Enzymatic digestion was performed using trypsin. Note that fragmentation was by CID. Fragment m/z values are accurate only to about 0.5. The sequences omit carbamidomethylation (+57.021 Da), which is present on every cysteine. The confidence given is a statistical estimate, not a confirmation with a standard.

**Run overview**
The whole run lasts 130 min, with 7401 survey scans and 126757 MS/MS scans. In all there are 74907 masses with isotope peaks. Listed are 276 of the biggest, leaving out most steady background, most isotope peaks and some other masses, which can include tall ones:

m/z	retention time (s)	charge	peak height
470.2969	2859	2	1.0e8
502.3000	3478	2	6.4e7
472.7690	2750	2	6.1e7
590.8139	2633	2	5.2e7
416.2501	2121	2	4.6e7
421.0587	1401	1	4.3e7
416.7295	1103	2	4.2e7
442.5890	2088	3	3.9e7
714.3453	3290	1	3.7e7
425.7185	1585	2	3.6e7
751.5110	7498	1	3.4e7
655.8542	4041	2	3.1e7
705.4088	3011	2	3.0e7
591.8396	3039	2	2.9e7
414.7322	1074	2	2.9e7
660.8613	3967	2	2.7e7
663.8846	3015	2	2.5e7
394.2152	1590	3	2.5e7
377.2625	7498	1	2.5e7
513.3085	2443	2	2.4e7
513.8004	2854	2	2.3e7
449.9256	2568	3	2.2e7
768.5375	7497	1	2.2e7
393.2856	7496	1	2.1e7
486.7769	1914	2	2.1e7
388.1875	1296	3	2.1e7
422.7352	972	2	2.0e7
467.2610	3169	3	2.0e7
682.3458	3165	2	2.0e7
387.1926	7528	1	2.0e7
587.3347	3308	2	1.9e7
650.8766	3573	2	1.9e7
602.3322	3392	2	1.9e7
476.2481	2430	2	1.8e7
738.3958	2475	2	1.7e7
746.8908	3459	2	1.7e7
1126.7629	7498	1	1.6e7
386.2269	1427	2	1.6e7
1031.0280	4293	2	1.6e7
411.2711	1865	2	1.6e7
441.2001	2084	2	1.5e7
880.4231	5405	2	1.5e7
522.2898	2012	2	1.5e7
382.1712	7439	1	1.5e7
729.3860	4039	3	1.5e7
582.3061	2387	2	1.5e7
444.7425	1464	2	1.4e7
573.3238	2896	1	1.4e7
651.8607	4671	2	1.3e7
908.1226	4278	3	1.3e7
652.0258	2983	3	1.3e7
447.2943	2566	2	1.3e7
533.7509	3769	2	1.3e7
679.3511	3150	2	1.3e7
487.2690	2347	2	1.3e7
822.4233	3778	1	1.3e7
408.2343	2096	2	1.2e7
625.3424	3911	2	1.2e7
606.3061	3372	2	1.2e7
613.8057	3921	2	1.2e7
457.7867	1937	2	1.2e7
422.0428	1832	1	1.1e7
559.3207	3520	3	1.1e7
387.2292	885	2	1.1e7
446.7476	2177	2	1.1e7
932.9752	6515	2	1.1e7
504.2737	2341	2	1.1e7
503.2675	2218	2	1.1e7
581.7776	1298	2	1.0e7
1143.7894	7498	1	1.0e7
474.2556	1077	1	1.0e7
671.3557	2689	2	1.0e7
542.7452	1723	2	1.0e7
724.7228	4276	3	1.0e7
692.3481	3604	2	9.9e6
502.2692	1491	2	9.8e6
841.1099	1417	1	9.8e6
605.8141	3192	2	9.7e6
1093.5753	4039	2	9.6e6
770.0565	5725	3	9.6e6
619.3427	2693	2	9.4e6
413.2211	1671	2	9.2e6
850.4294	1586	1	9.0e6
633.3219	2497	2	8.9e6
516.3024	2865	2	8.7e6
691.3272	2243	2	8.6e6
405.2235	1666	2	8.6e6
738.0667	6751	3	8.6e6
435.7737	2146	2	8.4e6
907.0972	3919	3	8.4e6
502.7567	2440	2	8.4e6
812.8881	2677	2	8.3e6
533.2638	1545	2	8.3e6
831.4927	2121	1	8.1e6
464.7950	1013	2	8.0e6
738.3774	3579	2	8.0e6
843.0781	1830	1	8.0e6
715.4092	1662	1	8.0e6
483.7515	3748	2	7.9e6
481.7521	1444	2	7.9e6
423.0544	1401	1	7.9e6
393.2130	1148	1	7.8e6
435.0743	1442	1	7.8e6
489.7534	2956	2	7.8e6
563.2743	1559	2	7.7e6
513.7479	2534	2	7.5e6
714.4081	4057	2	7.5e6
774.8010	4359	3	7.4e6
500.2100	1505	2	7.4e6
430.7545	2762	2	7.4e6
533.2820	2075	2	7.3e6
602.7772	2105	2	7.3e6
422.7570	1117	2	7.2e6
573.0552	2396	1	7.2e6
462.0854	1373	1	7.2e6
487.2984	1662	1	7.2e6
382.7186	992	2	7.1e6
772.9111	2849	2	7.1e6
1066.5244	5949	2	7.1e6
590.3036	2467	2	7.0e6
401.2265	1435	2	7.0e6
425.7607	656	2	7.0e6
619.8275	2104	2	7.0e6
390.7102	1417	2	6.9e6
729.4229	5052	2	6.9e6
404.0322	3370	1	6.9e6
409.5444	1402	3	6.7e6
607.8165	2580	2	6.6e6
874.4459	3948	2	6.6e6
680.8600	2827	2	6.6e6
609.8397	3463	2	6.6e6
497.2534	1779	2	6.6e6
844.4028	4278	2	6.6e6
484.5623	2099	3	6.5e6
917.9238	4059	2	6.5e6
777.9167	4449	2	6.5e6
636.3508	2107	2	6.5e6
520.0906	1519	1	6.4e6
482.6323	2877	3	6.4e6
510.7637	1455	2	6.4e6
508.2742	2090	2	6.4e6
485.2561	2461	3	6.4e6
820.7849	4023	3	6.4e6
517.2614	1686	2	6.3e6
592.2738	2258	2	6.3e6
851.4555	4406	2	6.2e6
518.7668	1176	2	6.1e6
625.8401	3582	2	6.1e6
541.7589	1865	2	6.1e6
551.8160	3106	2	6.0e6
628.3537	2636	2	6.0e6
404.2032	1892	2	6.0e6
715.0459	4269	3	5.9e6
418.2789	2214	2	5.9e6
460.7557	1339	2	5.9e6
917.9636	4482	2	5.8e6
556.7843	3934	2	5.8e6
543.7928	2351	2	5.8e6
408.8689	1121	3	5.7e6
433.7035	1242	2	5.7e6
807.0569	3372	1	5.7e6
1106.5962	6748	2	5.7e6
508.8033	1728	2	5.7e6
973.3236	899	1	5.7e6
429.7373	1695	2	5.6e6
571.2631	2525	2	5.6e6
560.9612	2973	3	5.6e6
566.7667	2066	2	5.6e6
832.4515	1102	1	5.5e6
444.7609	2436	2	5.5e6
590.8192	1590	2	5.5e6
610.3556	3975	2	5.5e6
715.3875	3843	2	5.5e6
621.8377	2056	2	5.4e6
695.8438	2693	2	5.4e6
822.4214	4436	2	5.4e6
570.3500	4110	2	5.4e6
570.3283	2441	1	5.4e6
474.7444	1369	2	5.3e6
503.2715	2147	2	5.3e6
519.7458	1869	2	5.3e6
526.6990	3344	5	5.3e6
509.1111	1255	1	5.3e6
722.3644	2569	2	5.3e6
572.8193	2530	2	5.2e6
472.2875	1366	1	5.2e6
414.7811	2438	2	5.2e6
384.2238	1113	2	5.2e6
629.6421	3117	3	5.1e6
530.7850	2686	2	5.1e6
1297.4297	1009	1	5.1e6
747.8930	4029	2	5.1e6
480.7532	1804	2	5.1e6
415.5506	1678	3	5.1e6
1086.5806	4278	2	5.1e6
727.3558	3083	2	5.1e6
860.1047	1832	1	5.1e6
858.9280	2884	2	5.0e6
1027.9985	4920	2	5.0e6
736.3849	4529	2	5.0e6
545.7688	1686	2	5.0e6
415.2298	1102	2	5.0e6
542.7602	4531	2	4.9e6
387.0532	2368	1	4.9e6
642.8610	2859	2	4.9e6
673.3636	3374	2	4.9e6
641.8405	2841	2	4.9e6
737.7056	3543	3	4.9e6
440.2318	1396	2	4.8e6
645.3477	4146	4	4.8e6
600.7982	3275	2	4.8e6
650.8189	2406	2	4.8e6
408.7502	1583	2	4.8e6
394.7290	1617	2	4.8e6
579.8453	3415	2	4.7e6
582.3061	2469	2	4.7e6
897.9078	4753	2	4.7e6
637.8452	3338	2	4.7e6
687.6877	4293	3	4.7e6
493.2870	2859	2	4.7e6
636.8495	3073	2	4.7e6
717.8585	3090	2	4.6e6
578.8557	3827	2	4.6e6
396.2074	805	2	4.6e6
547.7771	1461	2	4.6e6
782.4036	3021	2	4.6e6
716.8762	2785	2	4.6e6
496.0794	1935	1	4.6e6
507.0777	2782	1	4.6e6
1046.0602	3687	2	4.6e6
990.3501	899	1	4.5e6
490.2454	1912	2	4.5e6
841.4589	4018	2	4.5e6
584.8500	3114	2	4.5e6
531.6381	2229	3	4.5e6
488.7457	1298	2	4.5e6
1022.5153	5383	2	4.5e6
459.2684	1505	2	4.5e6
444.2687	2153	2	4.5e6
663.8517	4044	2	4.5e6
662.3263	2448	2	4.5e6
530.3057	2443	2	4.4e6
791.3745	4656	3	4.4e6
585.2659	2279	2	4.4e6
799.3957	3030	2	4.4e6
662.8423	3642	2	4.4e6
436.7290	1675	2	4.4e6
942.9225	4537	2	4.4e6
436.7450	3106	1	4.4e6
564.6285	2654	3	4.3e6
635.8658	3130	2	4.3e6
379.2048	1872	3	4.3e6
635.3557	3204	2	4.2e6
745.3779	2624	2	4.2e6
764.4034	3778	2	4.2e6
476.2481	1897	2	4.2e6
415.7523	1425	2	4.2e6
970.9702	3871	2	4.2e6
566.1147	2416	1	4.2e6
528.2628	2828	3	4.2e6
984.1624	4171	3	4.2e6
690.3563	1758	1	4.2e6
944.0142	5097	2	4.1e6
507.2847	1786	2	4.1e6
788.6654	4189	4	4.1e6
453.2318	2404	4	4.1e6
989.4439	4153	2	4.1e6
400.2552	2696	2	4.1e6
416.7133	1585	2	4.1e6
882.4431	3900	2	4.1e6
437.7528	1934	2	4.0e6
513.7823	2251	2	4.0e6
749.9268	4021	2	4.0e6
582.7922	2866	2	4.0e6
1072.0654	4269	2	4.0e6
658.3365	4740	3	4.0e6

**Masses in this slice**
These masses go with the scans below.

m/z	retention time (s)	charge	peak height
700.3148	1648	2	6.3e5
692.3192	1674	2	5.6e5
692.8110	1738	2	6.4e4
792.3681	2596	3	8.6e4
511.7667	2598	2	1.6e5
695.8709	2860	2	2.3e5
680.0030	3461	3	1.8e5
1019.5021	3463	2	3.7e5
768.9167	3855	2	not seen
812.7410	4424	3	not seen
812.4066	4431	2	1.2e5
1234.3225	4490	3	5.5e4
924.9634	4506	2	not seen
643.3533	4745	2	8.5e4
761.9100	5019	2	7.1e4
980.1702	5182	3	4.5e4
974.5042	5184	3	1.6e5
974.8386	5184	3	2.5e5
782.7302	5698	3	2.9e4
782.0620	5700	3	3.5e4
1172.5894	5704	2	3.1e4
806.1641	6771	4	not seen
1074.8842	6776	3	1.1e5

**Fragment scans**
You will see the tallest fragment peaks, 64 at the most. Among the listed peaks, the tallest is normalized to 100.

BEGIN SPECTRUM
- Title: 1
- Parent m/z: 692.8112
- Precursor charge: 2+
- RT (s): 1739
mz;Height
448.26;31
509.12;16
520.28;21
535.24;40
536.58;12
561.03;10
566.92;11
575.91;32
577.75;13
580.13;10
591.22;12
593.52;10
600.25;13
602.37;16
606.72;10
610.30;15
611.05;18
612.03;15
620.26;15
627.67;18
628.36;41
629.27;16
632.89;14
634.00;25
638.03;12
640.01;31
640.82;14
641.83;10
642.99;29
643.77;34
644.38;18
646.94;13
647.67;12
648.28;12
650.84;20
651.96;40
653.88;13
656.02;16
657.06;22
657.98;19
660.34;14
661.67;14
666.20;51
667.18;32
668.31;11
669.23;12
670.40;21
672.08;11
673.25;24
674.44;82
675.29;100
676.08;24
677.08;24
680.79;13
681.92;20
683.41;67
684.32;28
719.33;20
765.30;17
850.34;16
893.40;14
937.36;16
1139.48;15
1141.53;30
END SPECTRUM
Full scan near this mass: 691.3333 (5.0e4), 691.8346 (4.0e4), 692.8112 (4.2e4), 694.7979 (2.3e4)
Call: AYQEQVMSN[Deamidated]SAR
Probability correct: 0.95
Other possibilities: nothing close
Assigned peaks: 683.41 = precursor-H2O++; 666.20 = y6+; 535.24 = y5+; 575.91 = y10++; 448.26 = y4+; 719.33 = b6+; 765.30 = y7+; 937.36 = b8+; 850.34 = b7+; 602.37 = b5-H2O+; 620.26 = b5+; 1139.48 = b10+; 893.40 = y8+

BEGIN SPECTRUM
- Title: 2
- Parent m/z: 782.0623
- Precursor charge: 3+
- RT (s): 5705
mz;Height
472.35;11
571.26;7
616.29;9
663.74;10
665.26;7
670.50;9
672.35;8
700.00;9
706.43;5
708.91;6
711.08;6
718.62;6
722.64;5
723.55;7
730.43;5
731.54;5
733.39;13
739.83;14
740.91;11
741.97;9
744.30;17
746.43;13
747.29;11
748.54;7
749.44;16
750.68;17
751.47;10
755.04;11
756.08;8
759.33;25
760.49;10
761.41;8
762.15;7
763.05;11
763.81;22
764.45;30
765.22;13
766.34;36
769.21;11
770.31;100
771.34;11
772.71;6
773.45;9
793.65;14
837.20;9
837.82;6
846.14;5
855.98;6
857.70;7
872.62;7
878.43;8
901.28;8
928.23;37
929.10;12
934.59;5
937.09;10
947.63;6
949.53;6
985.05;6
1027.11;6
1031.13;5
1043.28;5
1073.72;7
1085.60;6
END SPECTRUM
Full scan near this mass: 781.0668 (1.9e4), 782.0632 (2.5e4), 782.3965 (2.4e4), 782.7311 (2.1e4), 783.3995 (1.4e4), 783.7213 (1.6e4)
Call: EGEPSQLCPIDIFVSTVDPLK
Probability correct: 0.90
Other possibilities: nothing close
Assigned peaks: 928.23 = b17-H2O++; 759.33 = y7+; 793.65 = b14++ or y14-H2O++; 472.35 = y4+; 760.49 = y7+ iso1; 937.09 = b17++; 837.20 = b15++; 670.50 = b12++; 672.35 = y6+; 901.28 = b8+; 571.26 = y5+

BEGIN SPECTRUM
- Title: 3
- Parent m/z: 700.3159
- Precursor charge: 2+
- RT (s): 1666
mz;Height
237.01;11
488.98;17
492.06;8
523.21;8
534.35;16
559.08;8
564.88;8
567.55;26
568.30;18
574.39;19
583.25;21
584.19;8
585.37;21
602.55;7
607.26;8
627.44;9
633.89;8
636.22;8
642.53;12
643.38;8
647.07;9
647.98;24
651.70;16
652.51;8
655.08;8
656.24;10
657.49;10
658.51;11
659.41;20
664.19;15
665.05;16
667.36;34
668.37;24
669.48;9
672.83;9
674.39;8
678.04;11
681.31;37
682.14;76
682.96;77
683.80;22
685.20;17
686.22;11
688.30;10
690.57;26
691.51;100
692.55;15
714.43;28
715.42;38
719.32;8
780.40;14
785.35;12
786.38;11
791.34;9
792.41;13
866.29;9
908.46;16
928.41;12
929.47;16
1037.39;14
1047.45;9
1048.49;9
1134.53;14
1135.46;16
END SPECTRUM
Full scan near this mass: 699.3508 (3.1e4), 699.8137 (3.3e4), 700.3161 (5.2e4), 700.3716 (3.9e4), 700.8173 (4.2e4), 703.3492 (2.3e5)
Compared with scan 1, the neutral mass is about 15.01 Da heavier. Shared peaks include that scan's b6+. Shifted by that mass, divided by the ion's charge: that scan's y6+ to 681.31, y7+ to 780.40, y8+ to 908.46, y10++ to 583.25.
Call: AYQEQVM[Oxidation]SNSAR
Probability correct: 0.99
Other possibilities: nothing close
Assigned peaks: 691.51 = precursor-H2O++; 681.31 = y6+; 583.25 = y10++; 908.46 = y8+; 665.05 = y11++; 534.35 = y5+; 1037.39 = y9+; 780.40 = y7+; 866.29 = b7+; 492.06 = b4+; 719.32 = b6+

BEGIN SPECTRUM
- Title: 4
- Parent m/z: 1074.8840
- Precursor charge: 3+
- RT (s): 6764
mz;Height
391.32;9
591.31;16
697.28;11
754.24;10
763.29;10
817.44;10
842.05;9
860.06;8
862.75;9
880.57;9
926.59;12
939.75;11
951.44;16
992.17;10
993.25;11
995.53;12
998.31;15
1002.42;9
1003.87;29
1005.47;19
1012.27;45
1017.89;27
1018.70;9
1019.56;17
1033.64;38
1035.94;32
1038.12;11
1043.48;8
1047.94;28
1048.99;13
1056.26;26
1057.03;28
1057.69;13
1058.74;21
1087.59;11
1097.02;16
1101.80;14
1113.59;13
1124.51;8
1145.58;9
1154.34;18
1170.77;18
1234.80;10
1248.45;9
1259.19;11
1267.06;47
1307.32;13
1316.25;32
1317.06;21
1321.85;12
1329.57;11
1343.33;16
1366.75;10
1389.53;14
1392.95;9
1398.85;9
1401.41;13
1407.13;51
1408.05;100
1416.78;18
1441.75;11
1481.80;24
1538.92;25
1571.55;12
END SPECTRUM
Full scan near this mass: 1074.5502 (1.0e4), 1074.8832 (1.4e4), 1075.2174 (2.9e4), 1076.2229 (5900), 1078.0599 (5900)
Call: SLSDLAGGGSALGNEASTFLDIAAQNAVTVMLK via the M+1 peak
Probability correct: 0.90
Other possibilities: nothing close
Assigned peaks: 1407.13 = b30-H2O++; 1267.06 = b27++; 1316.25 = b28++; 1481.80 = b31++; 591.31 = y5+; 1097.02 = y21++; 1307.32 = b28-H2O++; 1329.57 = b15+; 1366.75 = b29++; 817.44 = y15++ or a10+; 391.32 = y3+; 1145.58 = y11+

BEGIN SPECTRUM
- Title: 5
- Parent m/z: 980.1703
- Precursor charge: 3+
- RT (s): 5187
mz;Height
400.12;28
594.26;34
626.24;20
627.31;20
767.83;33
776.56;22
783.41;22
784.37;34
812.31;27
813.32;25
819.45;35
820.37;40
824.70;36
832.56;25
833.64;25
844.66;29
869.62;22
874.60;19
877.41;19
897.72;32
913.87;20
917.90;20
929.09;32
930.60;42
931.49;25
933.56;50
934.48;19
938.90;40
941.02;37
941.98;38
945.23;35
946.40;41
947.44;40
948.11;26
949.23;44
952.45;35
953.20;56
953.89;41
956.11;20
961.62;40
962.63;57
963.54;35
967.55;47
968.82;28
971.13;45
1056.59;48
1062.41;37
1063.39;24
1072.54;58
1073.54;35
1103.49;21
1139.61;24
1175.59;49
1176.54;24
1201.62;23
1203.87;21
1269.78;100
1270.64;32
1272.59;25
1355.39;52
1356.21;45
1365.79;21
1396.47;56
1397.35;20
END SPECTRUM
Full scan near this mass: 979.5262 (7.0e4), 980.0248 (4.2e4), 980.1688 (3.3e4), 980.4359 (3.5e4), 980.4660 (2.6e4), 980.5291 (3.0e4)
Call: MVLAASGLEHDELVSIAEPM[Oxidation]LSDLPGVK via the M+1 peak
Probability correct: 0.80
Other possibilities: other (confidence 0.20)
Assigned peaks: 1269.78 = b24++; 1072.54 = y10+; 1396.47 = b27++; 933.56 = b18++; 1073.54 = y10+ iso1; 400.12 = y4+; 833.64 = b16++; 1272.59 = y12+; 1201.62 = y11+; 956.11 = y18-H2O++; 627.31 = b12++

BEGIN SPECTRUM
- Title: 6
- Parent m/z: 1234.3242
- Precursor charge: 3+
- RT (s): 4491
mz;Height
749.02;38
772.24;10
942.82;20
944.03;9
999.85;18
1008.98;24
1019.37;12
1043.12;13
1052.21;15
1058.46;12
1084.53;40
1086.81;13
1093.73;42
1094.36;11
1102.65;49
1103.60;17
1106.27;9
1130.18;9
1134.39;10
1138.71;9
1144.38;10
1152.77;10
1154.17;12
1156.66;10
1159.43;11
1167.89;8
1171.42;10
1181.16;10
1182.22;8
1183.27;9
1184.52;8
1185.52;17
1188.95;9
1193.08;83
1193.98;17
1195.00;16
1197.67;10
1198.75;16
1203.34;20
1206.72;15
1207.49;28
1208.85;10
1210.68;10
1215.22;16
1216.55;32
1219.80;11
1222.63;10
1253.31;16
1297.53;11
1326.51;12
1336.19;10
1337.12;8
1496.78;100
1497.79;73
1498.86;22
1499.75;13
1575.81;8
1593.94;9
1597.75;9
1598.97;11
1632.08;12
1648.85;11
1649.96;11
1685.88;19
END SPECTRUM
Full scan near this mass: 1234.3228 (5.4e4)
Call: RPVVLADGTYATQSAATEAISTPPVTAGSLASTLNLR via the M+1 peak
Probability correct: 0.60
Other possibilities: other (confidence 0.40)
Assigned peaks: 1496.78 = y15+; 1497.79 = y15+ iso1; 1102.65 = y11+ or b22++; 1093.73 = b22-H2O++; 1084.53 = y11-H2O+; 749.02 = y15++; 1685.88 = b17-NH3+; 1052.21 = b21++; 1043.12 = b21-H2O++; 1597.75 = y16+

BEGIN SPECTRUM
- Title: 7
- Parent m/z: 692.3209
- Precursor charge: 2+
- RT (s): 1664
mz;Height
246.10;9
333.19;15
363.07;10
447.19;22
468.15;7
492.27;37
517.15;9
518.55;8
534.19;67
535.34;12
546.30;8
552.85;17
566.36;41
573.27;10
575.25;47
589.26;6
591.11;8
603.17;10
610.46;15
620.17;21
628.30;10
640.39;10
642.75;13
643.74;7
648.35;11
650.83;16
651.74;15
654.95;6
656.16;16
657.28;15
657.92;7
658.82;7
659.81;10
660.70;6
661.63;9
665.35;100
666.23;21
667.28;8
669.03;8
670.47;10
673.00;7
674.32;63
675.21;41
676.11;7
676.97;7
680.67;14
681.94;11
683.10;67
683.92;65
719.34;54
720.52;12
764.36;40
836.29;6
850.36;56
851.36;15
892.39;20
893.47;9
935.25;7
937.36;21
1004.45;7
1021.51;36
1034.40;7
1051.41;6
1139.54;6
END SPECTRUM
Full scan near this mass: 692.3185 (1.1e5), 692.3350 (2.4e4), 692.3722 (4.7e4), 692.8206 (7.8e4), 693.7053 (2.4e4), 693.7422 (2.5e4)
Compared with scan 1, the neutral mass is about 0.98 Da lighter. Shared peaks include that scan's b5+, b6+, b7+ and b8+.
Call: AYQEQVMSNSAR
Probability correct: 0.99
Other possibilities: nothing close
Assigned peaks: 665.35 = y6+; 534.19 = y5+; 683.10 = precursor-H2O++; 850.36 = b7+; 719.34 = b6+; 575.25 = y10++; 764.36 = y7+; 492.27 = b4+; 1021.51 = y9+; 447.19 = y4+; 666.23 = y6+ iso1; 620.17 = b5+; 937.36 = b8+; 892.39 = y8+; 851.36 = b7+ iso1; 333.19 = y3+; 720.52 = b6+ iso1; 535.34 = y5+ iso1; 603.17 = b5-NH3+; 363.07 = b3+; 246.10 = y2+; 893.47 = y8+ iso1; 517.15 = y5-NH3+; 1034.40 = b9-NH3+; 1004.45 = y9-NH3+; 1051.41 = b9+

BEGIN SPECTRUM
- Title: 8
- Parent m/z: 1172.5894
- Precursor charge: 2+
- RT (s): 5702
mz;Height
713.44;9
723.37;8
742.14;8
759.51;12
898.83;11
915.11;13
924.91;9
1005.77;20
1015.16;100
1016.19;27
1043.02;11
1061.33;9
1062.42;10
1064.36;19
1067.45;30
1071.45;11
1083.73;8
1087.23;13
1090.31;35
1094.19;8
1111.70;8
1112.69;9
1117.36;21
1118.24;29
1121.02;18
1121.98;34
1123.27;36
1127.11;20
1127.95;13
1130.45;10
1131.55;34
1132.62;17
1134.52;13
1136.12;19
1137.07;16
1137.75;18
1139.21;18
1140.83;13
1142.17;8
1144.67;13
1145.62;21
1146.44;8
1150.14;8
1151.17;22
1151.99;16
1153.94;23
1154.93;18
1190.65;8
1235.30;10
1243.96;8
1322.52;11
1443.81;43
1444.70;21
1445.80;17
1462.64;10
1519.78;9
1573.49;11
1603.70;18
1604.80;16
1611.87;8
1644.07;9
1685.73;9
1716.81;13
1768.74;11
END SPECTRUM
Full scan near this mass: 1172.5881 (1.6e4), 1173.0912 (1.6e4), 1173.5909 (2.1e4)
Call: EGEPSQLCPIDIFVSTVDPLK
Probability correct: 0.90
Other possibilities: nothing close
Assigned peaks: 1015.16 = y18++; 1443.81 = y13+; 1444.70 = y13+ iso1; 1603.70 = y14+; 1604.80 = y14+ iso1; 1716.81 = y15+; 759.51 = y7+; 1322.52 = b12-NH3+; 742.14 = y7-NH3+; 1111.70 = b10+; 723.37 = b7-H2O+; 1094.19 = b10-NH3+

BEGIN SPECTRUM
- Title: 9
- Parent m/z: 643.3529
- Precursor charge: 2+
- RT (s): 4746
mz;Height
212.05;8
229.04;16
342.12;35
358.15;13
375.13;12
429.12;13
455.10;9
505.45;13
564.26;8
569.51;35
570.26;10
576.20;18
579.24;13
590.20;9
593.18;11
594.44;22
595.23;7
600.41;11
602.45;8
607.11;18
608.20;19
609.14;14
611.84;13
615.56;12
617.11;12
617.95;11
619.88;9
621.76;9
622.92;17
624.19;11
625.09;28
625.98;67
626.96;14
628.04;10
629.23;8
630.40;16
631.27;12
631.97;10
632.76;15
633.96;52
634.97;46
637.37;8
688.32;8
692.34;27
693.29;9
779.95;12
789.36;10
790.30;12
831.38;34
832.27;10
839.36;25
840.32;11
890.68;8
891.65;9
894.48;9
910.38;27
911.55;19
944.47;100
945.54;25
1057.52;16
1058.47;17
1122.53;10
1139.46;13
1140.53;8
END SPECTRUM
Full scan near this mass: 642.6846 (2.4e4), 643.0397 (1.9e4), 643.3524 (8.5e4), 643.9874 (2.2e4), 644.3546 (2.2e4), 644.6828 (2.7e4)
Call: NNILDDLLEVK
Probability correct: 0.90
Other possibilities: nothing close
Assigned peaks: 944.47 = y8+; 633.96 = precursor-H2O++; 342.12 = b3+; 831.38 = y7+; 945.54 = y8+ iso1; 229.04 = b2+; 1057.52 = y9+; 1139.46 = b10+; 358.15 = y3-NH3+; 375.13 = y3+; 1122.53 = b10-NH3+; 832.27 = y7+ iso1; 894.48 = b8-NH3+; 455.10 = b4+; 1140.53 = b10+ iso1; 212.05 = b2-NH3+

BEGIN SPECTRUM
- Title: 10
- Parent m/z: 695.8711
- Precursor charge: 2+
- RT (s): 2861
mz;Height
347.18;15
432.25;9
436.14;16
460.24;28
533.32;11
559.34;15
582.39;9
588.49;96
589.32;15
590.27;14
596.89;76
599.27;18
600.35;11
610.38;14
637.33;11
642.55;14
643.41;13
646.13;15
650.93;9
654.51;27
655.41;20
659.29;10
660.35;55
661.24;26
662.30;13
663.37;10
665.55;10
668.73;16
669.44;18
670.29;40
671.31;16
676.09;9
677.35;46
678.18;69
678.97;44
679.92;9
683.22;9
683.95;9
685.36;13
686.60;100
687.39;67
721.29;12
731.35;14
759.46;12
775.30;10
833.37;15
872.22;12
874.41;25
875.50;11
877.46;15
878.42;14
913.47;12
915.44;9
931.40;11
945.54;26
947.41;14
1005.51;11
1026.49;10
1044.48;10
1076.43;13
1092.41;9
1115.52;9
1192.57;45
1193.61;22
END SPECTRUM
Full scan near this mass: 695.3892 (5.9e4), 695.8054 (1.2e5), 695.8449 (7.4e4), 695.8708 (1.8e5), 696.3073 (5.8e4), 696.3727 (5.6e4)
Call: VVSCADVTVLATR
Probability correct: 0.99
Other possibilities: nothing close
Assigned peaks: 686.60 = precursor-H2O++; 596.89 = y11++; 660.35 = y6+; 1192.57 = y11+; 460.24 = y4+; 945.54 = y9+; 661.24 = y6+ iso1; 874.41 = y8+; 1193.61 = y11+ iso1; 559.34 = y5+; 347.18 = y3+; 731.35 = b7+; 759.46 = y7+; 913.47 = b9-H2O+; 875.50 = y8+ iso1; 931.40 = b9+; 1044.48 = b10+; 1026.49 = b10-H2O+; 1115.52 = b11+

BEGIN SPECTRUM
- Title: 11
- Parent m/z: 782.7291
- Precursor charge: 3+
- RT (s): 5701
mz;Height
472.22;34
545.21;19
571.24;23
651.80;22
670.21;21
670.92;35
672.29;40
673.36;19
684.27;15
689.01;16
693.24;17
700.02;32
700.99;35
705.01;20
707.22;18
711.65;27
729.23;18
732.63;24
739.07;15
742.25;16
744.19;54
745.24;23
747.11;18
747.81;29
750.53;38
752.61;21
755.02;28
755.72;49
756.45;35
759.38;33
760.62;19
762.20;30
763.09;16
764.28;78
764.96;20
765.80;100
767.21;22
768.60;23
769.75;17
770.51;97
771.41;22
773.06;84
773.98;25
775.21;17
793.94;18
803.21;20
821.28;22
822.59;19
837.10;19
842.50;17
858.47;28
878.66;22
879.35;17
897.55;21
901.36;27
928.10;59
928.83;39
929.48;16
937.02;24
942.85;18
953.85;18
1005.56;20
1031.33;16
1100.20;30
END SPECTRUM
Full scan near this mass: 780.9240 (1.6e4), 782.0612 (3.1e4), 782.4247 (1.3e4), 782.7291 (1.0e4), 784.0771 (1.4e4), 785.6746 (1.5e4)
Call: EGEPSQLCPIDIFVSTVDPLK via the M+2 peak
Probability correct: 0.85
Other possibilities: other (confidence 0.15)
Assigned peaks: 928.10 = b17-H2O++; 744.19 = b13++; 672.29 = y6+; 472.22 = y4+; 759.38 = y7+; 858.47 = y8+; 901.36 = b8+; 937.02 = b17++; 571.24 = y5+; 670.21 = b12++; 1005.56 = y9+; 673.36 = y6+ iso1; 837.10 = b15++

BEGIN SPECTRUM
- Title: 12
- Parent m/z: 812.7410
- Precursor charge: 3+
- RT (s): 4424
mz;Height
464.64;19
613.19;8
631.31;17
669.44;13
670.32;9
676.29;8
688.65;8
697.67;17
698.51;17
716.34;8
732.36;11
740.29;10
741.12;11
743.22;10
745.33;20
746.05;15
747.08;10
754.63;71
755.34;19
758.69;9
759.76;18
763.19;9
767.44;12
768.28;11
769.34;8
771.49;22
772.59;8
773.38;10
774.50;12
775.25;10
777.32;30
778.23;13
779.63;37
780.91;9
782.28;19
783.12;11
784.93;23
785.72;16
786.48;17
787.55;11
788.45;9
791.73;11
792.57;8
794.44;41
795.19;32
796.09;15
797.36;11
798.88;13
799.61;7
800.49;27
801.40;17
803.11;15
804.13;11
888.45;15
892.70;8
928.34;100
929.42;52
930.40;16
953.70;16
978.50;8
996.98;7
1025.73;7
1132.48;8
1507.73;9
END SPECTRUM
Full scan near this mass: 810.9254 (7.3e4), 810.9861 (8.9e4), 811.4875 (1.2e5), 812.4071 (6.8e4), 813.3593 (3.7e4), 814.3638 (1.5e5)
Call: TVLESPPPAQLFGGIPDPDEEAR via the M+1 peak
Probability correct: 0.60
Other possibilities: other (confidence 0.40)
Assigned peaks: 928.34 = y8+; 754.63 = b15++; 929.42 = y8+ iso1; 953.70 = y18++; 803.11 = b16++; 669.44 = b13++; 1507.73 = b15+; 716.34 = y6+; 996.98 = y19++

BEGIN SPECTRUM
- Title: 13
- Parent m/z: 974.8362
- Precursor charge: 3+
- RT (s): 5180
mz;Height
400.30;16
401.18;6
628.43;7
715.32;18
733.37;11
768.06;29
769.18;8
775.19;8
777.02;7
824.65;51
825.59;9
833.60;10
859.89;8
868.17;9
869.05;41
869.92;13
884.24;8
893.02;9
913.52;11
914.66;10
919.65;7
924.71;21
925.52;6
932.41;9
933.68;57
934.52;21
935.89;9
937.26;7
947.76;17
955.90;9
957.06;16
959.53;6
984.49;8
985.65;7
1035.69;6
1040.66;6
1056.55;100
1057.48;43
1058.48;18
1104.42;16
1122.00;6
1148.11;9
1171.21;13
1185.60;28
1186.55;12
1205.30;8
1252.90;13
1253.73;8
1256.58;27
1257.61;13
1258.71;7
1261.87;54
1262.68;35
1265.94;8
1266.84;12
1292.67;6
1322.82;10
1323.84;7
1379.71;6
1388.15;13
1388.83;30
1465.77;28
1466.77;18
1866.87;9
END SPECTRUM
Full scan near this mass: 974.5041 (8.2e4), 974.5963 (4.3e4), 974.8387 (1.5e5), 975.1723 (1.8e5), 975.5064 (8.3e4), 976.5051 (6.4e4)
Call: MVLAASGLEHDELVSIAEPMLSDLPGVK via the M+1 peak
Probability correct: 0.90
Other possibilities: nothing close
Assigned peaks: 1056.55 = y10+; 933.68 = b18++; 1261.87 = b24++; 824.65 = b16-H2O++; 1057.48 = y10+ iso1; 869.05 = b17++; 768.06 = b15-H2O++; 1465.77 = b14+; 1185.60 = y11+; 1256.58 = y12+; 924.71 = b18-H2O++; 715.32 = y7+; 1466.77 = b14+ iso1; 957.06 = y18++; 400.30 = y4+; 1104.42 = b21++; 1257.61 = y12+ iso1; 1388.15 = b27++; 1252.90 = b24-H2O++; 1186.55 = y11+ iso1; 733.37 = b14++; 833.60 = b16++; 859.89 = b17-H2O++; 1205.30 = b23++; 777.02 = b15++; 628.43 = y6+; 959.53 = y9+

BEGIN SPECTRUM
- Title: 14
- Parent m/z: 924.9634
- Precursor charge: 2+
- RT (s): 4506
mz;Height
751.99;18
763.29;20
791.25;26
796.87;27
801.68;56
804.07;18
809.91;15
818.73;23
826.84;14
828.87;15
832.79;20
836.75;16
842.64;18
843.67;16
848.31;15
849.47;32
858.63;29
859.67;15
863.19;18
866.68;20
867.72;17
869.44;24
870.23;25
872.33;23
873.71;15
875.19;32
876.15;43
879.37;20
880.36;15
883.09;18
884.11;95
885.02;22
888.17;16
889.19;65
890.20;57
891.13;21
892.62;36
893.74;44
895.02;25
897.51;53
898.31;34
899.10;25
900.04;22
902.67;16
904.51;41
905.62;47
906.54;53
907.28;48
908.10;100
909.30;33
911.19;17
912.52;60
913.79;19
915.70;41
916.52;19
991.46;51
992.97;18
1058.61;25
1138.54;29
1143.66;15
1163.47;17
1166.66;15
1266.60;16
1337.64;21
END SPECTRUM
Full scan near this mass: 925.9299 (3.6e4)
Call: GEIVLAQFSLDNSWNR
Probability correct: 0.90
Other possibilities: nothing close
Assigned peaks: 991.46 = y8+; 904.51 = y7+; 915.70 = precursor-H2O++; 1138.54 = y9+; 858.63 = b8+; 791.25 = y6+; 1058.61 = b10+; 1337.64 = y11+; 1266.60 = y10+; 859.67 = b8+ iso1

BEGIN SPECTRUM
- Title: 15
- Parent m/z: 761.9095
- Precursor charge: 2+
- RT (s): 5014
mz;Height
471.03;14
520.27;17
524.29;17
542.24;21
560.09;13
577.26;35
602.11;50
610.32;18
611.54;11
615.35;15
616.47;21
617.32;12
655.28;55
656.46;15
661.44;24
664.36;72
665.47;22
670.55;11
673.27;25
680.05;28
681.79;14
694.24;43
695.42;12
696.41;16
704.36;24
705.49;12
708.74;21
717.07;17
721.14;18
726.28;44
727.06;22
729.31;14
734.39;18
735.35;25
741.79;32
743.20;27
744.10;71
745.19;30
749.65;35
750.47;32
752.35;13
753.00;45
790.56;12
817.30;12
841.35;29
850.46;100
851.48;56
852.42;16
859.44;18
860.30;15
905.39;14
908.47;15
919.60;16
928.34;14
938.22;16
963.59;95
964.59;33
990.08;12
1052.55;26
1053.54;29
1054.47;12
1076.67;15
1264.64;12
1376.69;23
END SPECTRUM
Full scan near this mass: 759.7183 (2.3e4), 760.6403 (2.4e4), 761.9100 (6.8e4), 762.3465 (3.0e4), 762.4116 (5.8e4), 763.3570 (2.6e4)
Call: EETSLLWSGFLLK
Probability correct: 0.99
Other possibilities: nothing close
Assigned peaks: 850.46 = y7+; 963.59 = y8+; 664.36 = y6+; 851.48 = y7+ iso1; 655.28 = b6-H2O+; 753.00 = precursor-H2O++; 577.26 = y5+; 964.59 = y8+ iso1; 841.35 = b7-H2O+; 673.27 = b6+; 1376.69 = b12+; 665.47 = y6+ iso1; 542.24 = b5-H2O+; 859.44 = b7+; 520.27 = y4+; 656.46 = b6-H2O+ iso1; 1076.67 = y9+; 928.34 = b8-H2O+; 560.09 = b5+; 1264.64 = y11+

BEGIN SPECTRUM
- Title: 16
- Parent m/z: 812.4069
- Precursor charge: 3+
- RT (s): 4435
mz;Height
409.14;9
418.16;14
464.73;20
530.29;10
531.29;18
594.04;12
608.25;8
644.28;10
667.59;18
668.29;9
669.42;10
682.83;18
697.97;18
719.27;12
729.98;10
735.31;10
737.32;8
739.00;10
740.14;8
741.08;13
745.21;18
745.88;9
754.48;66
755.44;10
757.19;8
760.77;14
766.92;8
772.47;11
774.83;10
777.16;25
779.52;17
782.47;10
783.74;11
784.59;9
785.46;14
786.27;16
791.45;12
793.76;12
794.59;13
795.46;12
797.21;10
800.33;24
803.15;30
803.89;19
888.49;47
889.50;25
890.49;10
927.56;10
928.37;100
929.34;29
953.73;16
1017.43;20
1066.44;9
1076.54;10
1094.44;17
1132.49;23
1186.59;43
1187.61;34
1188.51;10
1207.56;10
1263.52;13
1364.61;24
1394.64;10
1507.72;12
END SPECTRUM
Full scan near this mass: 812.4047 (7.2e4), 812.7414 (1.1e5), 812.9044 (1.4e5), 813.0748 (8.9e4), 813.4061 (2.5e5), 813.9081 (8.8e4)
Call: TVLESPPPAQLFGGIPDPDEEAR
Probability correct: 0.60
Other possibilities: other (confidence 0.40)
Assigned peaks: 928.37 = y8+; 754.48 = b15++; 803.15 = b16++; 929.34 = y8+ iso1; 464.73 = y8++; 697.97 = b14++; 953.73 = y18++; 1507.72 = b15+; 772.47 = y14++; 1394.64 = b14+; 530.29 = b5+; 669.42 = b13++

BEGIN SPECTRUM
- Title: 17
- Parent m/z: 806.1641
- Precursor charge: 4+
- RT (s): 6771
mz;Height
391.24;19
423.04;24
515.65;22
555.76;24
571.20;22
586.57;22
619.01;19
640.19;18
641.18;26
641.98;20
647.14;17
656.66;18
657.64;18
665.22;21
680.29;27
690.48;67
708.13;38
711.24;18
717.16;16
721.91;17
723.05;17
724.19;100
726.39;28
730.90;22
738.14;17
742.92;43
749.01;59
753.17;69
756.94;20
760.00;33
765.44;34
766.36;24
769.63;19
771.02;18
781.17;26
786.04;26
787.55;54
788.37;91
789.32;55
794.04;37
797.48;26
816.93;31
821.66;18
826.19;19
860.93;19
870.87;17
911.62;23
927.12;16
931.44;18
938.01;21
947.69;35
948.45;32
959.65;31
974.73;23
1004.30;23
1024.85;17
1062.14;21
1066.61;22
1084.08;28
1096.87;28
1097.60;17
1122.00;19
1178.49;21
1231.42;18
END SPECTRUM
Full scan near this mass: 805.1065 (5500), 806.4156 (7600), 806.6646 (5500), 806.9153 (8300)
Call: SLSDLAGGGSALGNEASTFLDIAAQNAVTVMLK
Probability correct: 0.60
Other possibilities: other (confidence 0.40)
Assigned peaks: 690.48 = y6+; 786.04 = b18-H2O++; 911.62 = y17++; 391.24 = y3+; 1231.42 = b26++

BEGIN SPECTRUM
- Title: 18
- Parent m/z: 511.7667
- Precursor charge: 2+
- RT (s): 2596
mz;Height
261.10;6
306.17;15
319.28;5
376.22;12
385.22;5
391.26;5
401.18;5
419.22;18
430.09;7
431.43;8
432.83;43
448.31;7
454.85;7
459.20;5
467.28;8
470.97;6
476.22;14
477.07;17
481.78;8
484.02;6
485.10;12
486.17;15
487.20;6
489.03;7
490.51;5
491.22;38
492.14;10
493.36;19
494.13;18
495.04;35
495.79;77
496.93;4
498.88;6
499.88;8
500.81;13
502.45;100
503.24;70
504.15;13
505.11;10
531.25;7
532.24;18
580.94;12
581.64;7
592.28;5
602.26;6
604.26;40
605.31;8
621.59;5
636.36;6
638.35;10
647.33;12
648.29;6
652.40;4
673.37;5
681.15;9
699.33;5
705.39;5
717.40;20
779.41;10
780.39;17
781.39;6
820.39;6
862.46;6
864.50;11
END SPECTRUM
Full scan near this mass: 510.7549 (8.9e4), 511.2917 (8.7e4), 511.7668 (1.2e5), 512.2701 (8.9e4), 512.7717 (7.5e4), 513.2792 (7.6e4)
Call: SAFLLDGGSR
Probability correct: 0.99
Other possibilities: nothing close
Assigned peaks: 502.45 = precursor-H2O++; 432.83 = y8++; 604.26 = y6+; 491.22 = y5+; 717.40 = y7+; 419.22 = b4+; 532.24 = b5+; 306.17 = b3+; 647.33 = b6+; 376.22 = y4+; 864.50 = y8+; 492.14 = y5+ iso1; 605.31 = y6+ iso1; 648.29 = b6+ iso1; 820.39 = a9+; 401.18 = b4-H2O+; 319.28 = y3+; 391.26 = a4+; 699.33 = y7-H2O+

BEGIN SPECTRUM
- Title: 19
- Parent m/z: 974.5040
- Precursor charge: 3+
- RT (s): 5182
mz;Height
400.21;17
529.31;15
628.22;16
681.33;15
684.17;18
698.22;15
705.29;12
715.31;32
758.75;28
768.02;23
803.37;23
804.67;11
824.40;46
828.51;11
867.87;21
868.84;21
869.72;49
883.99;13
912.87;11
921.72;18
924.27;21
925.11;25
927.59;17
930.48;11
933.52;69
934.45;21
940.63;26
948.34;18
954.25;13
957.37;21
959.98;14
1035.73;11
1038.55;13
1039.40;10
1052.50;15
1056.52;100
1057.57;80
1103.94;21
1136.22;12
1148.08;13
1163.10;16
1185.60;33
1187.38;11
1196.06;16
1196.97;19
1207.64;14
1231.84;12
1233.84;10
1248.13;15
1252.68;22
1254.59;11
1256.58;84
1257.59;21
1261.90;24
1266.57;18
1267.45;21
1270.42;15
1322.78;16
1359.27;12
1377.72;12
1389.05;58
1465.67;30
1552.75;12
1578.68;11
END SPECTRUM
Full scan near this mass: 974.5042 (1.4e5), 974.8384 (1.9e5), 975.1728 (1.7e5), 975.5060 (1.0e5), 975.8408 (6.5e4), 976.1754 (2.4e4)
Call: MVLAASGLEHDELVSIAEPMLSDLPGVK
Probability correct: 0.90
Other possibilities: nothing close
Assigned peaks: 1056.52 = y10+; 1256.58 = y12+; 1057.57 = y10+ iso1; 933.52 = b18++; 824.40 = b16-H2O++; 1185.60 = y11+; 715.31 = y7+; 1465.67 = b14+; 1261.90 = b24++; 768.02 = b15-H2O++; 1252.68 = b24-H2O++; 1257.59 = y12+ iso1; 1103.94 = b21++; 684.17 = y19+++ or b13++; 400.21 = y4+; 1196.06 = b23-H2O++; 628.22 = y6+; 1038.55 = y10-H2O+ or b20-H2O++; 1552.75 = b15+; 828.51 = y8+; 1254.59 = y24++

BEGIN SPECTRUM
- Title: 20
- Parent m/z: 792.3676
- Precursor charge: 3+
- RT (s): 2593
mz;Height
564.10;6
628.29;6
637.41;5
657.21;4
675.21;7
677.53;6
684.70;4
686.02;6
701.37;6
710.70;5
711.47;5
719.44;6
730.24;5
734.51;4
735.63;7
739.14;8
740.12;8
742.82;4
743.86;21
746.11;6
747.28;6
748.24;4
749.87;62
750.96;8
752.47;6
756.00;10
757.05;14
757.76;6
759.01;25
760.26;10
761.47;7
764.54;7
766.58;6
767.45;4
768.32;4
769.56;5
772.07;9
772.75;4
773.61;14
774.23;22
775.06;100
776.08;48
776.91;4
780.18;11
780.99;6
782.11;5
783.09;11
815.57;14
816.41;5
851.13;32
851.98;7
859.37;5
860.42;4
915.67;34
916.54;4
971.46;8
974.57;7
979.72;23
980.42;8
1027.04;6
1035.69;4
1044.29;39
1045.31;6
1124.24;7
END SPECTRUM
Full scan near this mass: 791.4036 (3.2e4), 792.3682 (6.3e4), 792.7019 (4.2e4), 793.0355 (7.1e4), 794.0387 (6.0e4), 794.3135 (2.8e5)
Call: GACEQEALDQCCQQLRPIAK
Probability correct: 0.90
Other possibilities: nothing close
Assigned peaks: 749.87 = y18+++ or y12-H2O++; 1044.29 = y17++; 915.67 = y15++; 851.13 = y14++; 759.01 = y12++; 979.72 = y16++; 773.61 = y19+++; 815.57 = y13++; 675.21 = b6+; 859.37 = b8+; 860.42 = b8+ iso1

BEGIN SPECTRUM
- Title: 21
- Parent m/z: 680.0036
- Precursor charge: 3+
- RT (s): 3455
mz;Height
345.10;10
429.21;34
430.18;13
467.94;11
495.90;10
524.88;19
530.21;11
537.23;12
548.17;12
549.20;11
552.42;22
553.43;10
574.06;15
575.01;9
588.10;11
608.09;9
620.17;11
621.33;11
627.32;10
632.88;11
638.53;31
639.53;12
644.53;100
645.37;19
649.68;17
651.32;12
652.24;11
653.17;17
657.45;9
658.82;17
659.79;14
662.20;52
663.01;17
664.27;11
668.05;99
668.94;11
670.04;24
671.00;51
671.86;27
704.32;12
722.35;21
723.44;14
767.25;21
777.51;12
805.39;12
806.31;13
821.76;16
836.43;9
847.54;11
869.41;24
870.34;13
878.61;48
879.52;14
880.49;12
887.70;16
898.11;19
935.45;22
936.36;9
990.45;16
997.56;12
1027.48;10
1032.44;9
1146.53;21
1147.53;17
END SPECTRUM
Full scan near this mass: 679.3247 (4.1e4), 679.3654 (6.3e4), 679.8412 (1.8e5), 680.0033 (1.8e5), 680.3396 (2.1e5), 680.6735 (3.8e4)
Call: TYNSAADLVLGQTTEETPK
Probability correct: 0.99
Other possibilities: nothing close
Assigned peaks: 668.05 = b13++; 878.61 = y17-H2O++; 935.45 = b9+; 552.42 = y10++; 898.11 = b17++; 524.88 = b10++; 658.82 = y12++ or b13-H2O++; 990.45 = y9+; 887.70 = y17++; 704.32 = y6+; 805.39 = y7+; 537.23 = b5+; 847.54 = b16++; 345.10 = y3+; 495.90 = y9++; 836.43 = b8+; 936.36 = b9+ iso1

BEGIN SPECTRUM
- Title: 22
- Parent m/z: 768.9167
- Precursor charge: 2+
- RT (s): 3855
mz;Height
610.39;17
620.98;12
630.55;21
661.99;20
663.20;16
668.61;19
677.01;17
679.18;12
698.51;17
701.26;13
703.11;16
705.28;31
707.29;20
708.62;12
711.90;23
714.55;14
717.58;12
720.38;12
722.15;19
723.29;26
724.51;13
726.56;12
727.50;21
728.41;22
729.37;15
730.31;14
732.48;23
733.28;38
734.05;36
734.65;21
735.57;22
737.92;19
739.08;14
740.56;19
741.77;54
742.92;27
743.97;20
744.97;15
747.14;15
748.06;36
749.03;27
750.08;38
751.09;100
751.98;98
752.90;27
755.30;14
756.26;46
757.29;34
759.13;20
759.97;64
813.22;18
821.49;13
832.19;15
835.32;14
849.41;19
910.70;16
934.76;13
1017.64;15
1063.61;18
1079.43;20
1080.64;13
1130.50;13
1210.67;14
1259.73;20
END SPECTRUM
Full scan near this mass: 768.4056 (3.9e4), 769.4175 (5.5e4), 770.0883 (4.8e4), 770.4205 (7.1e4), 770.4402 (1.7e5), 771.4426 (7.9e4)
Call: NVLFTSDAALLTSGK
Probability correct: 0.30
Other possibilities: other (confidence 0.70)
Assigned peaks: 759.97 = precursor-H2O++; 1063.61 = y11+; 1210.67 = y12+

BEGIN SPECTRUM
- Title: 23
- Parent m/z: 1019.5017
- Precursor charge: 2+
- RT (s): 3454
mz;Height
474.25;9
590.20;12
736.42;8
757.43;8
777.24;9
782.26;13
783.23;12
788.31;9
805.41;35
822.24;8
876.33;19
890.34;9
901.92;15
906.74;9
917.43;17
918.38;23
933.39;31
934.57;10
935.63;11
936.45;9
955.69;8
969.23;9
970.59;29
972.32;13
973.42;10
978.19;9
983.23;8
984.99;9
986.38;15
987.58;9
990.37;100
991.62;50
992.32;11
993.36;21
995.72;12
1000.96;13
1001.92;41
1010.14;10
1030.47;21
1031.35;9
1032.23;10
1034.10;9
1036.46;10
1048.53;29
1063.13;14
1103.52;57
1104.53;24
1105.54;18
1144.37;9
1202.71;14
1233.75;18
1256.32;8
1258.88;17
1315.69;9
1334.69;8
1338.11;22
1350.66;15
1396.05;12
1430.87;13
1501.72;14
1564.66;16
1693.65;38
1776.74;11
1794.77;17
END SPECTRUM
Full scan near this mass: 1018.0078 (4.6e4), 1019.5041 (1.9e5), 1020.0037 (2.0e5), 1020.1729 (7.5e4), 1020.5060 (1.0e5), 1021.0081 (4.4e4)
Call: TYNSAADLVLGQTTEETPK
Probability correct: 0.99
Other possibilities: nothing close
Assigned peaks: 990.37 = y9+; 1103.52 = y10+; 1693.65 = b16+; 805.41 = y7+; 933.39 = y8+; 1048.53 = b10+; 1104.53 = y10+ iso1; 918.38 = b9-NH3+; 1030.47 = b10-H2O+; 917.43 = b9-H2O+; 1794.77 = b17+; 1564.66 = b15+; 1501.72 = y14+; 1202.71 = y11+; 590.20 = b6-H2O+; 1776.74 = b17-H2O+; 934.57 = y8+ iso1; 474.25 = y4+; 1031.35 = b10-H2O+ iso1; 788.31 = y7-NH3+; 1315.69 = y12+; 1334.69 = b13+

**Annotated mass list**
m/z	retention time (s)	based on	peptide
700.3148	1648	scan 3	AYQEQVM[Oxidation]SNSAR
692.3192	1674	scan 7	AYQEQVMSNSAR
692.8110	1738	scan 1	AYQEQVMSN[Deamidated]SAR
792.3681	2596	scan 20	GACEQEALDQCCQQLRPIAK
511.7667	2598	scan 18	SAFLLDGGSR
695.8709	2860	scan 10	VVSCADVTVLATR
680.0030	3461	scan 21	TYNSAADLVLGQTTEETPK
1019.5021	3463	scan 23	TYNSAADLVLGQTTEETPK
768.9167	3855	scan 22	NVLFTSDAALLTSGK (only a guess)
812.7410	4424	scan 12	TVLESPPPAQLFGGIPDPDEEAR via the M+1 peak (uncertain)
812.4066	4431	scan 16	TVLESPPPAQLFGGIPDPDEEAR (uncertain)
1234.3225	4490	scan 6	RPVVLADGTYATQSAATEAISTPPVTAGSLASTLNLR via the M+1 peak (uncertain)
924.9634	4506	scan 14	GEIVLAQFSLDNSWNR
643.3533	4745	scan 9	NNILDDLLEVK
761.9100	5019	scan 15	EETSLLWSGFLLK
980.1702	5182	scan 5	MVLAASGLEHDELVSIAEPM[Oxidation]LSDLPGVK via the M+1 peak (uncertain)
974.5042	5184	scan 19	MVLAASGLEHDELVSIAEPMLSDLPGVK
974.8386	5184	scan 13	MVLAASGLEHDELVSIAEPMLSDLPGVK via the M+1 peak
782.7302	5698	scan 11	EGEPSQLCPIDIFVSTVDPLK via the M+2 peak
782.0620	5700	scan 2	EGEPSQLCPIDIFVSTVDPLK
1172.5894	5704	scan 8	EGEPSQLCPIDIFVSTVDPLK
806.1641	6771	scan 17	SLSDLAGGGSALGNEASTFLDIAAQNAVTVMLK (uncertain)
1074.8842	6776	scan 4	SLSDLAGGGSALGNEASTFLDIAAQNAVTVMLK via the M+1 peak